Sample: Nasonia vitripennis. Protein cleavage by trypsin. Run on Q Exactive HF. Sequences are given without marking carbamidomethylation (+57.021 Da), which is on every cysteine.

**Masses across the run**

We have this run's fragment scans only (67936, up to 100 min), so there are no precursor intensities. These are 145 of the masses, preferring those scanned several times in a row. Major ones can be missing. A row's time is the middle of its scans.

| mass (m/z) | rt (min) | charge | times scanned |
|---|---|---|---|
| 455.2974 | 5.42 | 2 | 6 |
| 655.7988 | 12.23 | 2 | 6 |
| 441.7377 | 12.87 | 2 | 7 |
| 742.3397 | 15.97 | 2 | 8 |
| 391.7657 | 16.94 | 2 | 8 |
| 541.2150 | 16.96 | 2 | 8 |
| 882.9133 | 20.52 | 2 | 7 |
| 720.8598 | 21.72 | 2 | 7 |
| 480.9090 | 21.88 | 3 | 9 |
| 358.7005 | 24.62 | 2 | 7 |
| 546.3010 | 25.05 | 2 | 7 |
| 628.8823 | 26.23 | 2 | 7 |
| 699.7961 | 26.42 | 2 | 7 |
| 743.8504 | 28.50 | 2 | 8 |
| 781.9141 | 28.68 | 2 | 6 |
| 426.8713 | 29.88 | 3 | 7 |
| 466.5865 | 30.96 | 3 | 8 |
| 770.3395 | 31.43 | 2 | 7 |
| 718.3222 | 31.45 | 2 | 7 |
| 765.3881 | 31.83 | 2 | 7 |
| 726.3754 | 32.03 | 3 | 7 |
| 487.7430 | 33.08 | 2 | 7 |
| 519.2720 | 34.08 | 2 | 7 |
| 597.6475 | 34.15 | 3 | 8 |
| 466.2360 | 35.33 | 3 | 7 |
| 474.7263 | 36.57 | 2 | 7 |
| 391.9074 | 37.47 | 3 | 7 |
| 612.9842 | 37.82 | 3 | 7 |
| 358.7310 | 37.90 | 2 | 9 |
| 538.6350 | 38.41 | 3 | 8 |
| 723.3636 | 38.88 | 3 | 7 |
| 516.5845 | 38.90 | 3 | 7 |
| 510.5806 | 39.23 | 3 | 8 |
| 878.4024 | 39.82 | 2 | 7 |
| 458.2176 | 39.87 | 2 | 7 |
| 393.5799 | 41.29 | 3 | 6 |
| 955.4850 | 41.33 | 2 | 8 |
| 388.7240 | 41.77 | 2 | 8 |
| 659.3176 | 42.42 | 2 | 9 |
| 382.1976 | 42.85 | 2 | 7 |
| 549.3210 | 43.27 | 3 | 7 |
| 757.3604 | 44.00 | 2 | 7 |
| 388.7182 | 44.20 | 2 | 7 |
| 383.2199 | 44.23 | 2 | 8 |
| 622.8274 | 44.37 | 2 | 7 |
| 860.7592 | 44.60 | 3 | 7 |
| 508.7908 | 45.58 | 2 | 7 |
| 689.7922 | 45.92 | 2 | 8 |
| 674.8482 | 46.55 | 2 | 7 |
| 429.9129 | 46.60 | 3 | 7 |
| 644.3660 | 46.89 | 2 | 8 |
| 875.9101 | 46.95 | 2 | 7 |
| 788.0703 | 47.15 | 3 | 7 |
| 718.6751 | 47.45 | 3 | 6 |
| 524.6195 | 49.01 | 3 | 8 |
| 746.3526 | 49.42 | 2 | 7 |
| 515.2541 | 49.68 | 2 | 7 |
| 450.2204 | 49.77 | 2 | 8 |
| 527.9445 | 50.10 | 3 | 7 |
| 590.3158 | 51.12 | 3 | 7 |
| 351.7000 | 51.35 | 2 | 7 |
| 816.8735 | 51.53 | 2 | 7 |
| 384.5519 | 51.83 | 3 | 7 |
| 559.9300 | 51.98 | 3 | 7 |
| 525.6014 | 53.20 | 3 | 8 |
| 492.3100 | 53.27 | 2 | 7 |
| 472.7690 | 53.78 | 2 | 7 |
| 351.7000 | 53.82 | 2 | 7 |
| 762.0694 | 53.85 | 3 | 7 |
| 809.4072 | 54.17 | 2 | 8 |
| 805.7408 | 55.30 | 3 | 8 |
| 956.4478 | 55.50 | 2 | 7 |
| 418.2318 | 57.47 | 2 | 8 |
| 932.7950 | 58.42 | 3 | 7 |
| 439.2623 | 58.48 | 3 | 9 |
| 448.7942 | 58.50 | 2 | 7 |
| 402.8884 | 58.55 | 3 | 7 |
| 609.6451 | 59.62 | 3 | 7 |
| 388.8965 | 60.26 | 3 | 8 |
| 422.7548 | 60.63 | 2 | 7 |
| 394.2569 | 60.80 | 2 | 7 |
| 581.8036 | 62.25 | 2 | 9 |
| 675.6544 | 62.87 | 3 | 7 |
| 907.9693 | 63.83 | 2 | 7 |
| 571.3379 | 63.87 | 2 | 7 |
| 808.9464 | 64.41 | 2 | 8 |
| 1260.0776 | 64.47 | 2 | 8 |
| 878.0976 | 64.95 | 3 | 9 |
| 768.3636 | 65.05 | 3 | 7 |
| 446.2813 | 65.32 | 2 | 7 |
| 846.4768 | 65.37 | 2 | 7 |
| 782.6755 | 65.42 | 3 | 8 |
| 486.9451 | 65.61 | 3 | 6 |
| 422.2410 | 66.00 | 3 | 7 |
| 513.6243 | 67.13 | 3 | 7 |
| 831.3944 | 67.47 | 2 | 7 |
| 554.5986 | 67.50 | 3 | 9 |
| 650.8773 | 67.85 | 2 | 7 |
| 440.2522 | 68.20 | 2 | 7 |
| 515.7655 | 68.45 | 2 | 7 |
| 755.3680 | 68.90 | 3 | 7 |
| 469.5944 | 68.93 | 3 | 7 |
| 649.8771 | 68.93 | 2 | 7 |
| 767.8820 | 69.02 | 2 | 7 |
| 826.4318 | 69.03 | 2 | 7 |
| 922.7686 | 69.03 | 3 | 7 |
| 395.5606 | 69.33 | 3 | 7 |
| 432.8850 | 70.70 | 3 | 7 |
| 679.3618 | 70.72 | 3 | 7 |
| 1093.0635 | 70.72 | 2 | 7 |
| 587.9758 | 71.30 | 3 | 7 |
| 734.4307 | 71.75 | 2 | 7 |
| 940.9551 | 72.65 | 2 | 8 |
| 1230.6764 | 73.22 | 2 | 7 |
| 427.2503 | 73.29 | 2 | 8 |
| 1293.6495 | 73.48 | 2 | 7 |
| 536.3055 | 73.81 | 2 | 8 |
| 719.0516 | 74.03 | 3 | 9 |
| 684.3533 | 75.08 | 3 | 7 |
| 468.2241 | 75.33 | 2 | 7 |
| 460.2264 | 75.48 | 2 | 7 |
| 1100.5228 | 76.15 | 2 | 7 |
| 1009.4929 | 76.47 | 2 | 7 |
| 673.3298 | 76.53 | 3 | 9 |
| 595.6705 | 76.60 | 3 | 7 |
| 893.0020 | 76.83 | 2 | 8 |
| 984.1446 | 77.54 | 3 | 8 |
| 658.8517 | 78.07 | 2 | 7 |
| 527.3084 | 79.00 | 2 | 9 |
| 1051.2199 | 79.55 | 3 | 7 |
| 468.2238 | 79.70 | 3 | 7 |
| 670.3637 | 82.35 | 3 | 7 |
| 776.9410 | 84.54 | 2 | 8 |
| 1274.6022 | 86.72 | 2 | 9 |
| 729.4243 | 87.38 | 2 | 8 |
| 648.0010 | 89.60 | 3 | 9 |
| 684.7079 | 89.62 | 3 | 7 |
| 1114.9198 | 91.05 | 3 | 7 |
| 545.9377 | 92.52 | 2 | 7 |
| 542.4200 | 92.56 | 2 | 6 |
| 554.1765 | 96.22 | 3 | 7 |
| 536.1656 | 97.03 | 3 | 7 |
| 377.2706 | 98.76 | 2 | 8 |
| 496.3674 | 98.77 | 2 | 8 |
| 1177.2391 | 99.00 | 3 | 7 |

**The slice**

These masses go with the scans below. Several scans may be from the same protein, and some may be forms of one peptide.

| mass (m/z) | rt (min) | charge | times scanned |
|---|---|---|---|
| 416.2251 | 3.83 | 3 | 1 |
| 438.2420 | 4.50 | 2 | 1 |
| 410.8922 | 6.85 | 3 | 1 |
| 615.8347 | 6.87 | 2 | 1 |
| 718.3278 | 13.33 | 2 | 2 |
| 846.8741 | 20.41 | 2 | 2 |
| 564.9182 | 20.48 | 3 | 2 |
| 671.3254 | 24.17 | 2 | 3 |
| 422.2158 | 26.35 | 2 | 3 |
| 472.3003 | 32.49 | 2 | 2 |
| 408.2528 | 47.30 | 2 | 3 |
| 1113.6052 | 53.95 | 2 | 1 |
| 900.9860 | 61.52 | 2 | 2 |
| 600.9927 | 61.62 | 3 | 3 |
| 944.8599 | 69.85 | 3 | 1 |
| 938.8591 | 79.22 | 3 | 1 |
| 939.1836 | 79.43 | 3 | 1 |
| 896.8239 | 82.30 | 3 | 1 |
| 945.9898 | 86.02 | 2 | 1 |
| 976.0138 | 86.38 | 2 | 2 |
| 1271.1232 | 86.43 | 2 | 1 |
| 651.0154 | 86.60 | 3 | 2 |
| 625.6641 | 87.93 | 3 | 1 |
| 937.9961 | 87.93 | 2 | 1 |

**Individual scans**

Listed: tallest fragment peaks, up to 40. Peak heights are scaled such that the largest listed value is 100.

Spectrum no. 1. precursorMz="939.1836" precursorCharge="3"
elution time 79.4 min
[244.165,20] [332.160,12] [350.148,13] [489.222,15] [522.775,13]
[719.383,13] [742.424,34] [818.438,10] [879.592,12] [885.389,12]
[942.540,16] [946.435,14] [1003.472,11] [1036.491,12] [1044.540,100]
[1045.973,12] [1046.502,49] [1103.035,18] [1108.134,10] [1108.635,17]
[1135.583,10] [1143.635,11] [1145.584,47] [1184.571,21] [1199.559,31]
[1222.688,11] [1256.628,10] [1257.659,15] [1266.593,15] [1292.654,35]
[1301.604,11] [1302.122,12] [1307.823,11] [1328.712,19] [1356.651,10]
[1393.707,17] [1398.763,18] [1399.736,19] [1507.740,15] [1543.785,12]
Candidate sequences:
1. KVKPSILIGASAAANTFTPEVLQEMAK at M+1 [0.80]
2. KVKPSILIGASAAAN(+0.98)TFTPEVLQEMAK [0.10]
Deamidation and a 13C precursor both add about 1 Da.
Peak labels under the best match: 1044.540 [y(9)], 1145.584 [y(10)], 1292.654 [y(11)], 1393.707 [y(12)], 1507.740 [y(13)], 522.775 [y(9)(2+)], 719.383 [y(6)], 332.160 [y(3)-NH3], 879.592 [b(8)], 1307.823 [b(14)], 818.438 [y(7)]

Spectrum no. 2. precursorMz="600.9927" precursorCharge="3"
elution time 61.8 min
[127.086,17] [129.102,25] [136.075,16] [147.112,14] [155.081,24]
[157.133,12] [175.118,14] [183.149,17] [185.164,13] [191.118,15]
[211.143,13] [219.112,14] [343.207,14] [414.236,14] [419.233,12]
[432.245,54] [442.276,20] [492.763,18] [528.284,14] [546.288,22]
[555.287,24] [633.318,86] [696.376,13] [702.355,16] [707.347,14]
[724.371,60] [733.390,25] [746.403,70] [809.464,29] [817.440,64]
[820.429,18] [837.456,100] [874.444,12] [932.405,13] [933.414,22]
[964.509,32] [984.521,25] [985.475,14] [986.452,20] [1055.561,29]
Candidate sequences:
1. NNERPLIFALSNPTSK [0.99]
Peak labels: 837.456 [b(7)], 633.318 [y(6)], 746.403 [y(7)], 817.440 [y(8)], 724.371 [b(6)], 432.245 [y(4)], 964.509 [y(9)], 809.464 [a(7)], 1055.561 [b(9)], 129.102 [y(1)-H2O], 984.521 [b(8)], 546.288 [y(5)], 492.763 [b(8)(2+)], 820.429 [b(7)-NH3], 183.149 [int PL-CO], 191.118 [int FA-CO], 219.112 [int FA], 528.284 [b(9)(2+)], 414.236 [y(4)-H2O], 707.347 [b(6)-NH3], 147.112 [y(1)], 211.143 [int PL], 696.376 [a(6)], 419.233 [b(7)(2+)]

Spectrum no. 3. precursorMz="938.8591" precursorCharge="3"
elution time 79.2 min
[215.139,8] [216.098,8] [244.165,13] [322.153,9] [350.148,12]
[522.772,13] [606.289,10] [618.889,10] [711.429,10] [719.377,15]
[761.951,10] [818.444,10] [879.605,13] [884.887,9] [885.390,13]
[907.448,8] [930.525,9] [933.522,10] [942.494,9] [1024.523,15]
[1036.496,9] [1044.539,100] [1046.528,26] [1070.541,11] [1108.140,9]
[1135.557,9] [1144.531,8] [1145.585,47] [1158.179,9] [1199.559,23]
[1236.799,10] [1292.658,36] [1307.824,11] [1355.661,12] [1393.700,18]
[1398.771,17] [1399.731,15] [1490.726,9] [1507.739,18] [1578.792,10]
Candidate sequences:
1. KVKPSILIGASAAANTFTPEVLQEMAK [0.90]
Peak labels: 1044.539 [y(9)], 1145.585 [y(10)], 1292.658 [y(11)], 1507.739 [y(13)], 1393.700 [y(12)], 719.377 [y(6)], 522.772 [y(9)(2+)], 879.605 [b(8)], 1578.792 [y(14)], 818.444 [y(7)], 761.951 [b(16)(2+)], 618.889 [b(13)(2+)], 711.429 [b(15)(2+)], 606.289 [y(5)], 1490.726 [y(13)-NH3], 216.098 [int NT]

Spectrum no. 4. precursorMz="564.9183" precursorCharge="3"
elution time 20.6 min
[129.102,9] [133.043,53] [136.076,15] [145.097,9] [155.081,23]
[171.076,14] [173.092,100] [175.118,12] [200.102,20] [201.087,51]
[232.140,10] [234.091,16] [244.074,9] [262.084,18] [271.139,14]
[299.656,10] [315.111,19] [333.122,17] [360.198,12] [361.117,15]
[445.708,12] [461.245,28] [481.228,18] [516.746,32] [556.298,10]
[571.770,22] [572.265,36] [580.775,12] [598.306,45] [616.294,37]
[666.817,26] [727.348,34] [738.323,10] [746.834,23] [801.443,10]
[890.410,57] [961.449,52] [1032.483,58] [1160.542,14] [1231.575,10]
Candidate sequences:
1. AECTAQAAYEHTQGR [0.99]
Peak labels: 173.092 [a(2)], 1032.483 [y(9)], 890.410 [y(7)], 133.043 [Imm-C(cam)], 961.449 [y(8)], 201.087 [b(2)], 598.306 [y(5)], 616.294 [y(11)(2+)], 572.265 [y(10)-NH3(2+)], 727.348 [y(6)], 516.746 [y(9)(2+)], 461.245 [y(4)], 666.817 [y(12)(2+)], 746.834 [y(13)(2+)], 571.770 [y(10)-H2O(2+)], 200.102 [int AQ], 481.228 [y(8)(2+)], 262.084 [int CT], 333.122 [a(3)], 234.091 [int CT-CO], 361.117 [b(3)], 136.076 [Imm-Y], 1160.542 [y(10)], 271.139 [int AQA], 175.118 [y(1)], 360.198 [y(3)], 580.775 [y(10)(2+)], 445.708 [y(7)(2+)], 738.323 [y(13)-NH3(2+)], 1231.575 [y(11)], 232.140 [y(2)], 299.656 [y(5)(2+)], 244.074 [int CT-H2O]

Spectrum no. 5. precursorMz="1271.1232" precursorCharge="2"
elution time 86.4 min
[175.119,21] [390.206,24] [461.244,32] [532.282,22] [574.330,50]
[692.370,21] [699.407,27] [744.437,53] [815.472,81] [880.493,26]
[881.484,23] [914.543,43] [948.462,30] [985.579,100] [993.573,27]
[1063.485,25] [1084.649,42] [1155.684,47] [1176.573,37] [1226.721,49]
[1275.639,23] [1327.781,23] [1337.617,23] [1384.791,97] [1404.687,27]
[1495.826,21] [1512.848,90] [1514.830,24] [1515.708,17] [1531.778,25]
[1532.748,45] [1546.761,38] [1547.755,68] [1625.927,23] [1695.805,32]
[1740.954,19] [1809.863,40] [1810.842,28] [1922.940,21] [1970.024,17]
Candidate sequences:
1. YCTFNDDIQGTAAVAVAGILASQR [0.99]
Peak labels: 985.579 [y(10)], 1384.791 [y(15)], 1512.848 [y(16)], 815.472 [y(8)], 744.437 [y(7)], 574.330 [y(5)], 1226.721 [y(13)], 1155.684 [y(12)], 914.543 [y(9)], 1084.649 [y(11)], 461.244 [y(4)], 390.206 [y(3)], 1625.927 [y(17)], 1327.781 [y(14)], 1495.826 [y(16)-NH3], 175.119 [y(1)], 1740.954 [y(18)], 1970.024 [y(20)]

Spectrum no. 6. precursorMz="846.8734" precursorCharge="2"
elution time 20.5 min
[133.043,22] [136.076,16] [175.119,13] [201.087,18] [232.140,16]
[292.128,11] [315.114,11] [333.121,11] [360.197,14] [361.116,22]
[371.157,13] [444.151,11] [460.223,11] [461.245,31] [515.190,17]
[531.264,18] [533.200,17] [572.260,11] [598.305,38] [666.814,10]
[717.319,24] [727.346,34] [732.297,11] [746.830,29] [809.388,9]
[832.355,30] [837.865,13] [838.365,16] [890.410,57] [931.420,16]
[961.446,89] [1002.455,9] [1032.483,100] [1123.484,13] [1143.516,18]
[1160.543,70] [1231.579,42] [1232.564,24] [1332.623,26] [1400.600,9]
Same neutral mass as scan 4, at another charge and at about the same time. Recurring here: scan 4's y(6), y(7), y(8), y(9), y(10), y(11), y(12)(2+) and y(13)(2+).
Candidate sequences:
1. AECTAQAAYEHTQGR [0.99]
Peak labels: 1032.483 [y(9)], 961.446 [y(8)], 1160.543 [y(10)], 890.410 [y(7)], 1231.579 [y(11)], 598.305 [y(5)], 727.346 [y(6)], 461.245 [y(4)], 746.830 [y(13)(2+)], 1332.623 [y(12)], 361.116 [b(3)], 133.043 [Imm-C(cam)], 201.087 [b(2)], 1143.516 [y(10)-NH3], 515.190 [b(5)-H2O], 533.200 [b(5)], 232.140 [y(2)], 838.365 [prec-NH3(2+)], 136.076 [Imm-Y], 360.197 [y(3)], 175.119 [y(1)], 837.865 [prec-H2O(2+)], 333.121 [a(3)], 732.297 [b(7)], 444.151 [b(4)-H2O], 572.260 [y(10)-NH3(2+)], 666.814 [y(12)(2+)]

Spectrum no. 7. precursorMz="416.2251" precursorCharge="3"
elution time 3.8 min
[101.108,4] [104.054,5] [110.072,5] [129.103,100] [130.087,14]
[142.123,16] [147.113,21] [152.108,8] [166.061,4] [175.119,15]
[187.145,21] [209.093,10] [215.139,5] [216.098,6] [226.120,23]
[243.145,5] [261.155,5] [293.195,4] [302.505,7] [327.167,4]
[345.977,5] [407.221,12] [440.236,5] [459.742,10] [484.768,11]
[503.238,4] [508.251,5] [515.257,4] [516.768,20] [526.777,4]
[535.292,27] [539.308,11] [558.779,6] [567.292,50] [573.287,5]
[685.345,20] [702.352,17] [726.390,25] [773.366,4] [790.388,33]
Candidate sequences:
1. LTNKPM(+15.99)RENK [0.99]
Peak labels: 129.103 [y(1)-H2O], 567.292 [y(9)(2+)], 790.388 [y(6)], 535.292 [y(9)-CH4SO(2+)], 726.390 [y(6)-CH4SO], 187.145 [a(2)], 147.113 [y(1)], 516.768 [y(8)(2+)], 130.087 [y(1)-NH3], 484.768 [y(8)-CH4SO(2+)], 459.742 [y(7)(2+)], 558.779 [y(9)-NH3(2+)], 261.155 [y(2)], 243.145 [y(2)-H2O], 104.054 [Imm-M], 215.139 [b(2)], 508.251 [y(8)-NH3(2+)], 101.108 [Imm-K], 773.366 [y(6)-NH3]

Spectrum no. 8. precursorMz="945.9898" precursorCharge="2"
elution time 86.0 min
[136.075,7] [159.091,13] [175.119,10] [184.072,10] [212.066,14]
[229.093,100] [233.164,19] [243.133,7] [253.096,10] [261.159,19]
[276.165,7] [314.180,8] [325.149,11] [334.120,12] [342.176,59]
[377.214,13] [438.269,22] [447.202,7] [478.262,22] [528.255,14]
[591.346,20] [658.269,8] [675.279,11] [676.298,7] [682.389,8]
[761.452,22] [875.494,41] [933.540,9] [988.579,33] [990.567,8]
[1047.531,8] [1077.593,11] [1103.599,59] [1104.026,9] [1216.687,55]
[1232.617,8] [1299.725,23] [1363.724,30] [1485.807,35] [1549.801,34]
Candidate sequences:
1. NNIWM(+15.99)LDINGLLTTTR [0.99]
Peak labels: 229.093 [b(2)], 342.176 [b(3)], 1103.599 [y(10)], 1216.687 [y(11)], 875.494 [y(8)], 1485.807 [y(13)-CH4SO], 1549.801 [y(13)], 988.579 [y(9)], 1363.724 [y(12)], 1299.725 [y(12)-CH4SO], 761.452 [y(7)], 478.262 [y(4)], 591.346 [y(5)], 212.066 [b(2)-NH3], 528.255 [b(4)], 377.214 [y(3)], 159.091 [Imm-W], 334.120 [int WM(+15.99)], 325.149 [b(3)-NH3], 175.119 [y(1)], 314.180 [a(3)], 658.269 [b(5)-NH3], 447.202 [int IWM(+15.99)], 276.165 [y(2)]

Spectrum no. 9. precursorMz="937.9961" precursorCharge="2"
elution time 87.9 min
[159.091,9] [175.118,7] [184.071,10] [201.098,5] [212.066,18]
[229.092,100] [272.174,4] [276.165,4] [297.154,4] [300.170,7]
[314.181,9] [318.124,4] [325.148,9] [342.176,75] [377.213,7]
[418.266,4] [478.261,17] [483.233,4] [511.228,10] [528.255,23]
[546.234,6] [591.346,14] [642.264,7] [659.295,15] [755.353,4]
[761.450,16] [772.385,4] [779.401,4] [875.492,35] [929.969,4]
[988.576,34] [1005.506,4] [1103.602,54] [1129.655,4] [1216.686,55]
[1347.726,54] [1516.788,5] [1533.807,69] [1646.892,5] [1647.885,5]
Compared with scan 8, the neutral mass is about 15.99 Da lighter. Shared peaks include that scan's y(3), y(4), y(5), y(7), y(8), y(9), y(10) and y(11). Shifted by that mass: that scan's y(12) to 1347.726, y(13) to 1533.807.
Candidate sequences:
1. NNIWMLDINGLLTTTR [0.99]
Peak labels: 229.092 [b(2)], 342.176 [b(3)], 1533.807 [y(13)], 1216.686 [y(11)], 1103.602 [y(10)], 1347.726 [y(12)], 875.492 [y(8)], 988.576 [y(9)], 528.255 [b(4)], 212.066 [b(2)-NH3], 478.261 [y(4)], 761.450 [y(7)], 659.295 [b(5)], 591.346 [y(5)], 511.228 [b(4)-NH3], 325.148 [b(3)-NH3], 159.091 [Imm-W], 314.181 [a(3)], 175.118 [y(1)], 377.213 [y(3)], 642.264 [b(5)-NH3], 300.170 [int IW], 546.234 [int WMLD], 1647.885 [y(14)+i], 1516.788 [y(13)-NH3], 201.098 [a(2)], 1646.892 [y(14)], 318.124 [int WM], 276.165 [y(2)], 772.385 [b(6)], 755.353 [b(6)-NH3], 272.174 [int IW-CO]

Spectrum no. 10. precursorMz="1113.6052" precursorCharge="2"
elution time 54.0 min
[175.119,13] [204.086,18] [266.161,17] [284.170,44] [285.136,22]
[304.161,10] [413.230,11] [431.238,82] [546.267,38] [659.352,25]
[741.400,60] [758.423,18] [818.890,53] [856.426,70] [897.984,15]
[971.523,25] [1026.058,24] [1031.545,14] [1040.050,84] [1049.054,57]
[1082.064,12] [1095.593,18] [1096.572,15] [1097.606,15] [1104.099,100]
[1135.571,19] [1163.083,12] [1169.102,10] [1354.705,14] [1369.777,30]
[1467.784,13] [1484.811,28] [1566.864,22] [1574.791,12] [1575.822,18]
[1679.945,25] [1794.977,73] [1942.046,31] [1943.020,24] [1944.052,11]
Candidate sequences: not identified

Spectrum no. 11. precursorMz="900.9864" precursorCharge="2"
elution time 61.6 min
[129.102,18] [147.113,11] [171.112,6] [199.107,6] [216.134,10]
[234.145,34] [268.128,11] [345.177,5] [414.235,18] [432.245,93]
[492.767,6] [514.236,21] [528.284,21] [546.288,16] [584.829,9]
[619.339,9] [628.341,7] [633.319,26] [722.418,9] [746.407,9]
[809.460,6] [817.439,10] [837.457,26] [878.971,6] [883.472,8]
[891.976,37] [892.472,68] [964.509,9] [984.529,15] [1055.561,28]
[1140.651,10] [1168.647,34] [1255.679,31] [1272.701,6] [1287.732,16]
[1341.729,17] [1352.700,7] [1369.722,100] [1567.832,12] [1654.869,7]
The same neutral mass as scan 2, in a different charge state and at about the same time. Shared peaks include that scan's b(9)(2+), y(1), y(4), y(5), y(6), y(7), y(8) and y(9).
Candidate sequences:
1. NNERPLIFALSNPTSK [0.99]
Peak labels: 1369.722 [b(12)], 432.245 [y(4)], 892.472 [prec-NH3(2+)], 891.976 [prec-H2O(2+)], 234.145 [y(2)], 1168.647 [b(10)], 1255.679 [b(11)], 1055.561 [b(9)], 633.319 [y(6)], 837.457 [b(7)], 514.236 [b(4)], 528.284 [b(9)(2+)], 414.235 [y(4)-H2O], 129.102 [y(1)-H2O], 1341.729 [a(12)], 1287.732 [y(12)], 546.288 [y(5)], 984.529 [b(8)], 1567.832 [b(14)], 147.113 [y(1)], 1140.651 [a(10)], 817.439 [y(8)], 216.134 [y(2)-H2O], 964.509 [y(9)], 722.418 [y(13)(2+)], 746.407 [y(7)], 619.339 [b(11)-H2O(2+)], 584.829 [b(10)(2+)], 628.341 [b(11)(2+)], 1352.700 [b(12)-NH3], 199.107 [int PT], 171.112 [int PT-CO], 809.460 [a(7)], 492.767 [b(8)(2+)]

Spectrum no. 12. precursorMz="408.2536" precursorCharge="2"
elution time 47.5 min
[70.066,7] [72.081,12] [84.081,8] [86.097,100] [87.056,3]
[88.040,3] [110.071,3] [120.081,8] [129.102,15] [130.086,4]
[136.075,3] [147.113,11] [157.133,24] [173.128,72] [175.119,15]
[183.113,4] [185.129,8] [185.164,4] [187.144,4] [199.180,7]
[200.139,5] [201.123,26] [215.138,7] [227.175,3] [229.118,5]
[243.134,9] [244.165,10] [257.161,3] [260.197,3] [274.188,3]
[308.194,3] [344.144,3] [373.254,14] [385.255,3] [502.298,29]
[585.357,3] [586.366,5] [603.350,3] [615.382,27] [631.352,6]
Candidate sequences:
1. SLIEVVR [0.99]
Peak labels: 86.097 [Imm-L/I], 173.128 [a(2)], 502.298 [y(4)], 615.382 [y(5)], 201.123 [b(2)], 175.119 [y(1)], 373.254 [y(3)], 72.081 [Imm-V], 243.134 [int IE], 199.180 [int LI-CO], 215.138 [int IE-CO], 229.118 [int EV], 183.113 [b(2)-H2O], 308.194 [y(5)(2+)], 257.161 [y(2)-NH3], 274.188 [y(2)], 227.175 [int LI]

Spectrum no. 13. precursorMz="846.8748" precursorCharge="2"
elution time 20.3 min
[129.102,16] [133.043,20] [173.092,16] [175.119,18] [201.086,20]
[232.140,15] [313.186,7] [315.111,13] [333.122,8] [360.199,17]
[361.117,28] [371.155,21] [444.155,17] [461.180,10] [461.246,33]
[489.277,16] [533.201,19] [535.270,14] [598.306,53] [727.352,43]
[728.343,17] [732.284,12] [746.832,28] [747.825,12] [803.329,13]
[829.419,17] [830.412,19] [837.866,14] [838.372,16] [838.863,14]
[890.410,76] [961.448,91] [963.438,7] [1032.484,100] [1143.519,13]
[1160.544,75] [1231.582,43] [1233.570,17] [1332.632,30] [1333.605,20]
The same neutral mass as scan 4, at another charge and at about the same time. The peaks in common include scan 4's y(5), y(6), y(7), y(8), y(9), y(10), y(11) and y(13)(2+).
Candidate sequences:
1. AECTAQAAYEHTQGR [0.99]
Peak labels: 1032.484 [y(9)], 961.448 [y(8)], 890.410 [y(7)], 1160.544 [y(10)], 598.306 [y(5)], 1231.582 [y(11)], 727.352 [y(6)], 461.246 [y(4)], 1332.632 [y(12)], 746.832 [y(13)(2+)], 361.117 [b(3)], 201.086 [b(2)], 133.043 [Imm-C(cam)], 533.201 [b(5)], 175.119 [y(1)], 360.199 [y(3)], 444.155 [b(4)-H2O], 173.092 [a(2)], 838.372 [prec-H2O(2+)+i], 232.140 [y(2)], 837.866 [prec-H2O(2+)], 803.329 [b(8)], 1143.519 [y(10)-NH3], 461.180 [int CTAQ], 333.122 [a(3)]

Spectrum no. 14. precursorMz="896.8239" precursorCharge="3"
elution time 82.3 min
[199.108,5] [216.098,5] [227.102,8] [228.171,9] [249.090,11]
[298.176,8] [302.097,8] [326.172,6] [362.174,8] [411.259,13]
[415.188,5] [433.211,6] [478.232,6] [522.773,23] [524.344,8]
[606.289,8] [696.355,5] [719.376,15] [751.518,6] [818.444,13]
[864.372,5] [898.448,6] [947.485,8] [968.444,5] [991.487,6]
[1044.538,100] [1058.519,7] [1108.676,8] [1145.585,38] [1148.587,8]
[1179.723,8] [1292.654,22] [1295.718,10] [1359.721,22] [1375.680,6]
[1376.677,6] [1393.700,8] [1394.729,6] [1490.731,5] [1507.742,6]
Candidate sequences:
1. VKPSILIGASAAANTFTPEVLQEMAK at M+2 [0.99]
Peak labels: 1044.538 [y(9)], 1145.585 [y(10)], 522.773 [y(9)(2+)], 1292.654 [y(11)], 719.376 [y(6)], 411.259 [int PSIL], 818.444 [y(7)], 228.171 [b(2)], 606.289 [y(5)], 1108.676 [b(12)], 524.344 [int PSILI], 227.102 [int PE], 947.485 [y(8)], 298.176 [int PSI], 1393.700 [y(12)], 326.172 [int PEV], 1376.677 [y(12)-NH3], 478.232 [y(4)], 1375.680 [y(12)-H2O], 1507.742 [y(13)], 696.355 [int PEVLQE], 1490.731 [y(13)-NH3], 216.098 [int NT], 199.108 [int TP]

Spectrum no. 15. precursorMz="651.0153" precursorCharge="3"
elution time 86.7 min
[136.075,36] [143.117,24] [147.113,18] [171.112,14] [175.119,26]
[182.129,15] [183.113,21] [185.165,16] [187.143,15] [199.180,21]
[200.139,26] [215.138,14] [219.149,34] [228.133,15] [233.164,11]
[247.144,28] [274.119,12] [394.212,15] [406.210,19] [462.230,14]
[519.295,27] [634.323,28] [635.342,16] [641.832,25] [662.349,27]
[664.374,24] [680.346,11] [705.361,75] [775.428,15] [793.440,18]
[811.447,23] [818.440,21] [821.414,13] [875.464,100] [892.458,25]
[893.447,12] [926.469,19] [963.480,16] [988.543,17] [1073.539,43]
Candidate sequences:
1. FVFLGAGEAAIGIADLCVK [0.99]
Peak labels: 875.464 [y(8)], 705.361 [y(6)], 219.149 [a(2)], 247.144 [b(2)], 634.323 [y(5)], 519.295 [y(4)], 892.458 [b(9)], 143.117 [int LG-CO], 818.440 [y(7)], 406.210 [y(3)], 147.113 [y(1)], 988.543 [y(9)], 963.480 [b(10)], 394.212 [b(3)], 171.112 [int LG], 821.414 [b(8)], 274.119 [int LC]

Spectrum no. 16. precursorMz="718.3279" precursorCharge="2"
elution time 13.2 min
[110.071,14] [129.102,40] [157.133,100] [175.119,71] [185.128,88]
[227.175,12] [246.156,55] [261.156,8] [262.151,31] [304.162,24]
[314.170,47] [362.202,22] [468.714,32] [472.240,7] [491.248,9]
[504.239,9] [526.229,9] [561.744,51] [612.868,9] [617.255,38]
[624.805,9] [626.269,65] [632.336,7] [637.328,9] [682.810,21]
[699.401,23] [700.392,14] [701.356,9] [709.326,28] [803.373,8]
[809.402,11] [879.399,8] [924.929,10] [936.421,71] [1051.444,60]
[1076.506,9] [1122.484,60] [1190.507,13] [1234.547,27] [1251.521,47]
Candidate sequences:
1. ALEADGCSKEEAR [0.99]
Peak labels: 157.133 [a(2)], 185.128 [b(2)], 936.421 [y(8)], 175.119 [y(1)], 626.269 [y(11)(2+)], 1051.444 [y(9)], 1122.484 [y(10)], 246.156 [y(2)], 561.744 [y(10)(2+)], 314.170 [b(3)], 1251.521 [y(11)], 617.255 [y(11)-H2O(2+)], 468.714 [y(8)(2+)], 709.326 [prec-H2O(2+)], 682.810 [y(12)(2+)], 1190.507 [b(11)], 526.229 [y(9)(2+)], 504.239 [y(4)], 701.356 [y(6)-H2O], 879.399 [y(7)], 632.336 [y(5)]

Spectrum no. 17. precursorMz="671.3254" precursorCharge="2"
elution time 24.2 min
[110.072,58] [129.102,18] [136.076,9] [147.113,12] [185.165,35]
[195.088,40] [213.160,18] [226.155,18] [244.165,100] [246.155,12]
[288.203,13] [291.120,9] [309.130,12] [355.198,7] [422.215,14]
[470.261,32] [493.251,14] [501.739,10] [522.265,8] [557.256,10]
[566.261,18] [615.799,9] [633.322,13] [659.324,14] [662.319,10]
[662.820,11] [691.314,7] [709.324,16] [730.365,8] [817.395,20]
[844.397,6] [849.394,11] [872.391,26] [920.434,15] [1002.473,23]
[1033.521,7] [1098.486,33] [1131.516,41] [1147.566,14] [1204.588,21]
Candidate sequences:
1. HGNLASEYPEPK [0.99]
Peak labels: 244.165 [y(2)], 110.072 [Imm-H], 195.088 [b(2)], 1098.486 [b(10)], 470.261 [y(4)], 872.391 [b(8)], 1204.588 [y(11)], 226.155 [y(2)-H2O], 129.102 [y(1)-H2O], 709.324 [b(7)], 920.434 [y(8)], 1147.566 [y(10)], 422.215 [b(4)], 493.251 [b(5)], 633.322 [y(5)], 309.130 [b(3)], 147.113 [y(1)], 849.394 [y(7)], 662.820 [prec-NH3(2+)], 662.319 [prec-H2O(2+)], 291.120 [b(3)-H2O], 136.076 [Imm-Y], 1033.521 [y(9)], 691.314 [b(7)-H2O], 355.198 [y(3)-H2O], 844.397 [a(8)]

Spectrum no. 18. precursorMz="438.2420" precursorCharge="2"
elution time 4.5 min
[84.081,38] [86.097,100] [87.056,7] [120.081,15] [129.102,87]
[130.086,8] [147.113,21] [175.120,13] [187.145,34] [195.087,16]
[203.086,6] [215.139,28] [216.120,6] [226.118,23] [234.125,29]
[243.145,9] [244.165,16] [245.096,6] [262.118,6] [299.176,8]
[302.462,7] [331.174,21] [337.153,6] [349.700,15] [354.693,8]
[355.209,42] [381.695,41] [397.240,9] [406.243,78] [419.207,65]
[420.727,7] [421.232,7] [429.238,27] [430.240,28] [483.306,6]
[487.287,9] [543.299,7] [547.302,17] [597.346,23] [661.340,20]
Against scan 7, the neutral mass is about 371.18 Da lighter. Shared peaks include that scan's b(2). Shifted by that mass, divided by the ion's charge: scan 7's y(6) to 419.207 (y(3) here), y(8)(2+) to 331.174 (y(5)(2+) here), y(9)(2+) to 381.695 (y(6)(2+) here).
Candidate sequences:
1. LTNKPM(+15.99)R [0.99]
Peak labels: 86.097 [Imm-L/I], 406.243 [prec-CH4SO(2+)], 419.207 [y(3)], 355.209 [y(3)-CH4SO], 381.695 [y(6)(2+)], 84.081 [Imm-K-NH3], 187.145 [a(2)], 215.139 [b(2)], 429.238 [prec-H2O(2+)], 597.346 [y(5)-CH4SO], 331.174 [y(5)(2+)], 661.340 [y(5)], 547.302 [y(4)], 349.700 [y(6)-CH4SO(2+)], 175.120 [y(1)], 299.176 [y(5)-CH4SO(2+)], 87.056 [Imm-N], 483.306 [y(4)-CH4SO]

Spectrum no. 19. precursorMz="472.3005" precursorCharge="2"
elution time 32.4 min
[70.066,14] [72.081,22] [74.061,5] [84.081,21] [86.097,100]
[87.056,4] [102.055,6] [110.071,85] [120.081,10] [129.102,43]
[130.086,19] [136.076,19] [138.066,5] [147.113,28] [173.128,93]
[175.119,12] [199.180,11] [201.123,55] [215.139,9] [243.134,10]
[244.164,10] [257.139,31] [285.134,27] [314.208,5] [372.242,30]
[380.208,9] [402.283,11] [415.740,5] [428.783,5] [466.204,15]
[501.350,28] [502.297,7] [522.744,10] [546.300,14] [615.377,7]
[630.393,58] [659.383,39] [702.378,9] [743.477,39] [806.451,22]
Relative to scan 12, this peptide measures about 128.09 Da heavier. The peaks in common include scan 12's b(2). Shifted by that mass, divided by the ion's charge: scan 12's y(2) to 402.283 (y(3) here), y(3) to 501.350 (y(4) here), y(4) to 630.393 (y(5) here), y(5) to 743.477 (y(6) here), y(5)(2+) to 372.242 (y(6)(2+) here).
Candidate sequences:
1. SLIEVVRK [0.99]
Peak labels: 86.097 [Imm-L/I], 173.128 [a(2)], 630.393 [y(5)], 201.123 [b(2)], 129.102 [y(1)-H2O], 743.477 [y(6)], 372.242 [y(6)(2+)], 147.113 [y(1)], 501.350 [y(4)], 72.081 [Imm-V], 84.081 [Imm-K-NH3], 130.086 [y(1)-NH3], 402.283 [y(3)], 243.134 [int IE], 215.139 [int IE-CO], 102.055 [Imm-E], 314.208 [b(3)], 428.783 [y(7)(2+)]

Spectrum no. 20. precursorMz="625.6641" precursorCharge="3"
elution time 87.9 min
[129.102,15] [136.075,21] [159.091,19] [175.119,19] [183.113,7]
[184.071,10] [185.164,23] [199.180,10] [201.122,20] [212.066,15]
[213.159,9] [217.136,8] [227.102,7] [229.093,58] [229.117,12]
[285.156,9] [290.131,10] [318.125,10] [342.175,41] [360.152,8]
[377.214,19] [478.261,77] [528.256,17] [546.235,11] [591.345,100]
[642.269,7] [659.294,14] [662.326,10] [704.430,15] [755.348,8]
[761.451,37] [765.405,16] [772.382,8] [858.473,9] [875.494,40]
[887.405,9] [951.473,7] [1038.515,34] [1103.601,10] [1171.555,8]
The same neutral mass as scan 9, at another charge and at about the same time. The peaks in common include scan 9's b(6), y(1), y(3), y(4), y(5), y(7), y(8) and y(10).
Candidate sequences:
1. NNIWMLDINGLLTTTR [0.99]
Peak labels: 591.345 [y(5)], 478.261 [y(4)], 229.093 [b(2)], 342.175 [b(3)], 875.494 [y(8)], 761.451 [y(7)], 201.122 [int LD-CO], 159.091 [Imm-W], 377.214 [y(3)], 175.119 [y(1)], 528.256 [b(4)], 704.430 [y(6)], 212.066 [b(2)-NH3], 659.294 [b(5)], 229.117 [int LD], 546.235 [int WMLD], 1103.601 [y(10)], 318.125 [int WM], 290.131 [int WM-CO], 858.473 [y(8)-NH3], 285.156 [int ING], 887.405 [b(7)], 755.348 [b(6)-NH3], 1171.555 [b(10)], 772.382 [b(6)], 642.269 [b(5)-NH3]

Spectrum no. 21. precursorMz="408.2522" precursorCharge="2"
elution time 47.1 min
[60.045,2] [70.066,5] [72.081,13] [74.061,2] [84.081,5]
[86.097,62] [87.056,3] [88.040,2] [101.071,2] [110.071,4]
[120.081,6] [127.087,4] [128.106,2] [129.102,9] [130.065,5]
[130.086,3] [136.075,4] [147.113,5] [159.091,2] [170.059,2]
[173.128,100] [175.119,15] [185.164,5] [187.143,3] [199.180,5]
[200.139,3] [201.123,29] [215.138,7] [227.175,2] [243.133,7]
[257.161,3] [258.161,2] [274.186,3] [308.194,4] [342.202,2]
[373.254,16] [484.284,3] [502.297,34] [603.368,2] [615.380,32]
Same precursor as scan 12 and at about the same time. Recurring here: scan 12's b(2), y(1), y(2), y(3), y(4), y(5) and y(5)(2+).
Candidate sequences:
1. SLIEVVR [0.99]
Peak labels: 173.128 [a(2)], 86.097 [Imm-L/I], 502.297 [y(4)], 615.380 [y(5)], 201.123 [b(2)], 373.254 [y(3)], 175.119 [y(1)], 72.081 [Imm-V], 243.133 [int IE], 215.138 [int IE-CO], 199.180 [int LI-CO], 308.194 [y(5)(2+)], 274.186 [y(2)], 257.161 [y(2)-NH3], 484.284 [y(4)-H2O], 342.202 [int IEV], 227.175 [int LI], 60.045 [a(1)]

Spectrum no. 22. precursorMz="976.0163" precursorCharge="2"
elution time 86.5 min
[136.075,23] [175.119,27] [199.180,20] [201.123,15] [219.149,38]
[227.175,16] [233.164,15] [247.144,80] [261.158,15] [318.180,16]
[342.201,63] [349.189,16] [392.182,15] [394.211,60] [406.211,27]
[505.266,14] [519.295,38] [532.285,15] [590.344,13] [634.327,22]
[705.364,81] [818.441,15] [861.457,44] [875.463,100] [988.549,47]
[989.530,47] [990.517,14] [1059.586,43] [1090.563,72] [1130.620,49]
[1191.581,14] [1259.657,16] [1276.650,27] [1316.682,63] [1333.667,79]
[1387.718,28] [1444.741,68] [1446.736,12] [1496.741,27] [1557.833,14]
Same neutral mass as scan 15, at another charge and at about the same time. The peaks in common include scan 15's b(3), y(3), y(4), y(5), y(6), y(7), y(8) and y(9).
Candidate sequences:
1. FVFLGAGEAAIGIADLCVK [0.90]
Peak labels: 875.463 [y(8)], 705.364 [y(6)], 247.144 [b(2)], 1444.741 [y(15)], 1316.682 [y(13)], 394.211 [b(3)], 1130.620 [y(11)], 988.549 [y(9)], 1059.586 [y(10)], 219.149 [a(2)], 519.295 [y(4)], 1387.718 [y(14)], 406.211 [y(3)], 634.327 [y(5)], 318.180 [int FLG], 1259.657 [y(12)], 261.158 [int FL], 233.164 [int FL-CO], 818.441 [y(7)], 1557.833 [y(16)]
Likely co-fragmented peptide: LLDLYGWTQGVGGMITAR, charge 2, m/z 976.01; its peaks: 175.119 [y(1)], 227.175 [b(2)], 342.201 [b(3)], 861.457 [y(9)], 1090.563 [y(11)], 1276.650 [y(12)], 1333.667 [y(13)]

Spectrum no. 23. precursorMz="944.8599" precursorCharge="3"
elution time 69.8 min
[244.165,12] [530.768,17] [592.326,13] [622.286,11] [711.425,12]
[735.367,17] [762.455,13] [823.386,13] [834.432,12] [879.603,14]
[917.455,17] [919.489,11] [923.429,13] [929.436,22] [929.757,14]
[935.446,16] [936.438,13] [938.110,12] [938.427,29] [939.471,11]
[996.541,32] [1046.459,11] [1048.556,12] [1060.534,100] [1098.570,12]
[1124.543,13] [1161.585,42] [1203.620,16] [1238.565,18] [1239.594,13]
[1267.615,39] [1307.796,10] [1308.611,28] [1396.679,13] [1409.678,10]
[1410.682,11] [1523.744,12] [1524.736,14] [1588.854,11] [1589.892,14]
Candidate sequences:
1. KVKPSILIGASAAANTFTPEVLQEM(+15.99)AK at M+2 [0.90]
Peak labels: 1060.534 [y(9)], 1161.585 [y(10)], 735.367 [y(6)], 530.768 [y(9)(2+)], 1524.736 [y(13)+i], 879.603 [b(8)], 834.432 [y(7)], 711.425 [b(15)(2+)], 1523.744 [y(13)], 622.286 [y(5)], 1410.682 [y(12)+i], 1409.678 [y(12)], 1307.796 [b(14)]

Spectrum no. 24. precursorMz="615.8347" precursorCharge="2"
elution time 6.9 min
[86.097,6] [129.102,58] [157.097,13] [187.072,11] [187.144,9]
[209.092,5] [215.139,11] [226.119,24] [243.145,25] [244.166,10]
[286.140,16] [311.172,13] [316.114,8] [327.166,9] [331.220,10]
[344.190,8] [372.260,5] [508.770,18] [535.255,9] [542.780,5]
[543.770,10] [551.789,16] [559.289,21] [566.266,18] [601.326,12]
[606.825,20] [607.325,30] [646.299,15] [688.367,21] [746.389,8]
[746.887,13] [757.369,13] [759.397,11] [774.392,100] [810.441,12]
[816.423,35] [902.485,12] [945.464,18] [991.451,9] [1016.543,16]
Relative to scan 7, this peptide measures about 16.00 Da lighter. The peaks in common include that scan's b(2). Shifted by that mass, divided by the ion's charge: scan 7's y(6) to 774.392, y(8)(2+) to 508.770, y(9)(2+) to 559.289.
Candidate sequences:
1. LTNKPMRENK [0.99]
Peak labels: 774.392 [y(6)], 129.102 [y(1)-H2O], 607.325 [prec-NH3(2+)], 243.145 [y(2)-H2O], 559.289 [y(9)(2+)], 606.825 [prec-H2O(2+)], 508.770 [y(8)(2+)], 1016.543 [y(8)], 757.369 [y(6)-NH3], 311.172 [b(3)-H2O], 902.485 [y(7)], 215.139 [b(2)], 187.144 [a(2)], 344.190 [int TNK], 86.097 [Imm-L/I], 542.780 [b(9)(2+)]
Likely co-fragmented peptide: VGEEGASGGDKPK, charge 2, m/z 615.80; its peaks: 157.097 [b(2)], 244.166 [y(2)], 286.140 [b(3)], 372.260 [y(3)], 601.326 [y(6)], 688.367 [y(7)], 759.397 [y(8)], 816.423 [y(9)], 945.464 [y(10)]

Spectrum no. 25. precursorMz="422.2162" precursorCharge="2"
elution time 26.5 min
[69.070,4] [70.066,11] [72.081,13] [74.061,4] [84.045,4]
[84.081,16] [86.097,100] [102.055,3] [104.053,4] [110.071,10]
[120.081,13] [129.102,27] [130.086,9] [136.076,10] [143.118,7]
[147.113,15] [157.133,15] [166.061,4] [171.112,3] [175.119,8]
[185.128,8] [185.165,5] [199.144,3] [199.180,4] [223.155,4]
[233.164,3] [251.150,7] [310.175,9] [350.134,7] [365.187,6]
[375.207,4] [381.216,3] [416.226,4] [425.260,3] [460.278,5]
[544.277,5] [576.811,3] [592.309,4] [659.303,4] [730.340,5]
Candidate sequences:
1. IADYAYK [0.99]
Peak labels: 86.097 [Imm-L/I], 129.102 [y(1)-H2O], 84.081 [Imm-K-NH3], 157.133 [a(2)], 147.113 [y(1)], 136.076 [Imm-Y], 310.175 [y(2)], 130.086 [y(1)-NH3], 185.128 [b(2)], 350.134 [int ADY], 544.277 [y(4)], 730.340 [y(6)], 659.303 [y(5)], 381.216 [y(3)]

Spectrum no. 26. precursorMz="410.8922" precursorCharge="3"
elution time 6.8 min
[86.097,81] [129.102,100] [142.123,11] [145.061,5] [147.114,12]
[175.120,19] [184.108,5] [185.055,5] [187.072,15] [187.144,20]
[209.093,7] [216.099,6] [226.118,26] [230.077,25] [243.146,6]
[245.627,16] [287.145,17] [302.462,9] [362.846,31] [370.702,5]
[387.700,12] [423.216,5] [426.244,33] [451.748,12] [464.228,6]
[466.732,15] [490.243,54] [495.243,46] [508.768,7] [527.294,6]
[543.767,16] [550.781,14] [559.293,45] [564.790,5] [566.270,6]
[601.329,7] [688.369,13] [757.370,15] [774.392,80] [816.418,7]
The same neutral mass as scan 24, at another charge and at about the same time. Recurring here: that scan's y(6), y(8)(2+) and y(9)(2+).
Candidate sequences:
1. LTNKPMRENK [0.99]
Peak labels: 129.102 [y(1)-H2O], 86.097 [Imm-L/I], 774.392 [y(6)], 559.293 [y(9)(2+)], 187.144 [a(2)], 757.370 [y(6)-NH3], 550.781 [y(9)-NH3(2+)], 147.114 [y(1)], 451.748 [y(7)(2+)], 387.700 [y(6)(2+)], 508.768 [y(8)(2+)], 243.146 [y(2)-H2O]

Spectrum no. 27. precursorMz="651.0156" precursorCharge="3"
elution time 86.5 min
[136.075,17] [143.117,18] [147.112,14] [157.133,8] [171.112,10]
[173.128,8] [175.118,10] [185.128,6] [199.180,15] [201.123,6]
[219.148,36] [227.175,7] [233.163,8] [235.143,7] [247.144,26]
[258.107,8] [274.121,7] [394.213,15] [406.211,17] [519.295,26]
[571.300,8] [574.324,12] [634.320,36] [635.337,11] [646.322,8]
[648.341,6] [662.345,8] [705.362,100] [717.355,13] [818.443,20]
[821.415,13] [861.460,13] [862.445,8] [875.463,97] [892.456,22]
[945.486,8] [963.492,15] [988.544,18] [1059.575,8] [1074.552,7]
Same precursor as scan 15 and at about the same time. The peaks in common include that scan's y(1), y(3), y(4), y(5), y(6), y(7), y(8) and y(9).
Candidate sequences:
1. FVFLGAGEAAIGIADLCVK [0.99]
Peak labels: 705.362 [y(6)], 875.463 [y(8)], 634.320 [y(5)], 219.148 [a(2)], 247.144 [b(2)], 519.295 [y(4)], 892.456 [b(9)], 818.443 [y(7)], 988.544 [y(9)], 143.117 [int LG-CO], 406.211 [y(3)], 394.213 [b(3)], 963.492 [b(10)], 147.112 [y(1)], 821.415 [b(8)], 171.112 [int LG], 1059.575 [y(10)], 945.486 [b(10)-H2O], 157.133 [int AI-CO], 258.107 [int AGE], 274.121 [int LC], 185.128 [int AI]

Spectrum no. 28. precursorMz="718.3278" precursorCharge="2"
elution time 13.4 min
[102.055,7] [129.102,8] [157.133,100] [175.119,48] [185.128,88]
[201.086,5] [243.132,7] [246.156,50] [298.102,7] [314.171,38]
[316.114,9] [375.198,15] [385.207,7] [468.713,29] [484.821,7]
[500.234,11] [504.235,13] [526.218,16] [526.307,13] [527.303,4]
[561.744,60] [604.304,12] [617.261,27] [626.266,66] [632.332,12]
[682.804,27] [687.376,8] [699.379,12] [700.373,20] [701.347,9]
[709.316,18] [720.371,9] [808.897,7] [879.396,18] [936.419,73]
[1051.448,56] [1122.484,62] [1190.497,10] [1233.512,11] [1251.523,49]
Same precursor as scan 16 and at about the same time. Shared peaks include that scan's y(8), y(8)(2+), y(9), y(10), y(10)(2+), y(11), y(11)(2+) and y(12)(2+).
Candidate sequences:
1. ALEADGCSKEEAR [0.99]
Peak labels: 157.133 [a(2)], 185.128 [b(2)], 936.419 [y(8)], 626.266 [y(11)(2+)], 1122.484 [y(10)], 561.744 [y(10)(2+)], 1051.448 [y(9)], 246.156 [y(2)], 1251.523 [y(11)], 175.119 [y(1)], 314.171 [b(3)], 468.713 [y(8)(2+)], 617.261 [y(11)-H2O(2+)], 682.804 [y(12)(2+)], 879.396 [y(7)], 709.316 [prec-H2O(2+)], 375.198 [y(3)], 504.235 [y(4)], 632.332 [y(5)], 500.234 [b(5)], 1233.512 [y(11)-H2O], 1190.497 [b(11)], 316.114 [int EAD], 298.102 [int EAD-H2O], 385.207 [b(4)], 243.132 [int LE], 102.055 [Imm-E], 201.086 [int EA]

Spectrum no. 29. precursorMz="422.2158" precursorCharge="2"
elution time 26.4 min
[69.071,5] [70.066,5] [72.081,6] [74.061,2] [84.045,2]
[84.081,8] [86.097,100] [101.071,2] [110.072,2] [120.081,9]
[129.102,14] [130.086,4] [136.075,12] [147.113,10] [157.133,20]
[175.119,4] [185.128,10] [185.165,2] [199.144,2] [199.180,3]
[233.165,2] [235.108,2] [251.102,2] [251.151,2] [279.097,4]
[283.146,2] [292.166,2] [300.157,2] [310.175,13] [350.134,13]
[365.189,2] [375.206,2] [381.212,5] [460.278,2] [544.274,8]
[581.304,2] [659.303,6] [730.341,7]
The same precursor as scan 25 and at about the same time. Recurring here: that scan's b(2), y(1), y(2), y(3), y(4), y(5) and y(6).
Candidate sequences:
1. IADYAYK [0.99]
Peak labels: 86.097 [Imm-L/I], 157.133 [a(2)], 129.102 [y(1)-H2O], 310.175 [y(2)], 350.134 [int ADY], 136.075 [Imm-Y], 147.113 [y(1)], 185.128 [b(2)], 544.274 [y(4)], 84.081 [Imm-K-NH3], 730.341 [y(6)], 659.303 [y(5)], 381.212 [y(3)], 130.086 [y(1)-NH3], 279.097 [int DY], 251.102 [int DY-CO], 235.108 [int YA], 292.166 [y(2)-H2O], 300.157 [b(3)]

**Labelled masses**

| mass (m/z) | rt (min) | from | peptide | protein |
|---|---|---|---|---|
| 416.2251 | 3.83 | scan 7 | LTNKPM(+15.99)RENK | Malic enzyme (A0A7M7TDU5) |
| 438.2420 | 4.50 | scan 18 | LTNKPM(+15.99)R | Malic enzyme (A0A7M7TDU5) |
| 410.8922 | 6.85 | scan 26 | LTNKPMRENK | Malic enzyme (A0A7M7TDU5) |
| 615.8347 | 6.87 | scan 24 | LTNKPMRENK | Malic enzyme (A0A7M7TDU5) |
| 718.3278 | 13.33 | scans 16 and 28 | ALEADGCSKEEAR | Malic enzyme (A0A7M7TDU5) |
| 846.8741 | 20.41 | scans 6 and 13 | AECTAQAAYEHTQGR | Malic enzyme (A0A7M7TDU5) |
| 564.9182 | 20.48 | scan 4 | AECTAQAAYEHTQGR | Malic enzyme (A0A7M7TDU5) |
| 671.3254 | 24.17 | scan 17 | HGNLASEYPEPK | Malic enzyme (A0A7M7TDU5) |
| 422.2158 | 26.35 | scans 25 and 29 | IADYAYK | Malic enzyme (A0A7M7TDU5) |
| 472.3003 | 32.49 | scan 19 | SLIEVVRK | Malic enzyme (A0A7M7TDU5) |
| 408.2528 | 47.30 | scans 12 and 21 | SLIEVVR | Malic enzyme (A0A7M7TDU5) |
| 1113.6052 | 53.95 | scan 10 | unknown | - |
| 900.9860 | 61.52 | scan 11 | NNERPLIFALSNPTSK | Malic enzyme (A0A7M7TDU5) |
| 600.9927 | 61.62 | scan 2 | NNERPLIFALSNPTSK | Malic enzyme (A0A7M7TDU5) |
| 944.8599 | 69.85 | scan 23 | KVKPSILIGASAAANTFTPEVLQEM(+15.99)AK at M+2 | Malic enzyme (A0A7M7TDU5) |
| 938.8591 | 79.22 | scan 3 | KVKPSILIGASAAANTFTPEVLQEMAK | Malic enzyme (A0A7M7TDU5) |
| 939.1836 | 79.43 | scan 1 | KVKPSILIGASAAANTFTPEVLQEMAK at M+1 (uncertain) | Malic enzyme (A0A7M7TDU5) |
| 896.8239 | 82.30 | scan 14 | VKPSILIGASAAANTFTPEVLQEMAK at M+2 | Malic enzyme (A0A7M7TDU5) |
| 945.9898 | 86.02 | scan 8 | NNIWM(+15.99)LDINGLLTTTR | Malic enzyme (A0A7M7TDU5) |
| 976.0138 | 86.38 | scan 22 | FVFLGAGEAAIGIADLCVK | Malic enzyme (A0A7M7TDU5) |
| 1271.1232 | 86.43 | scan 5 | YCTFNDDIQGTAAVAVAGILASQR | Malic enzyme (A0A7M7TDU5) |
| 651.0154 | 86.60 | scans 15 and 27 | FVFLGAGEAAIGIADLCVK | Malic enzyme (A0A7M7TDU5) |
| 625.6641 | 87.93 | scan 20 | NNIWMLDINGLLTTTR | Malic enzyme (A0A7M7TDU5) |
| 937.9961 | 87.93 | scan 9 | NNIWMLDINGLLTTTR | Malic enzyme (A0A7M7TDU5) |

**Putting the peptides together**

- Scans 1, 2, 3, 4, 5, 6, 7, 8, 9, 11, 12, 13, 14, 15, 16, 17, 18, 19, 20, 21, 22, 23, 24, 25, 26, 27, 28 and 29: 14 peptides of Malic enzyme (A0A7M7TDU5). These scans cover residues 301-382, 403-467 and 556-574 of its 619 residues.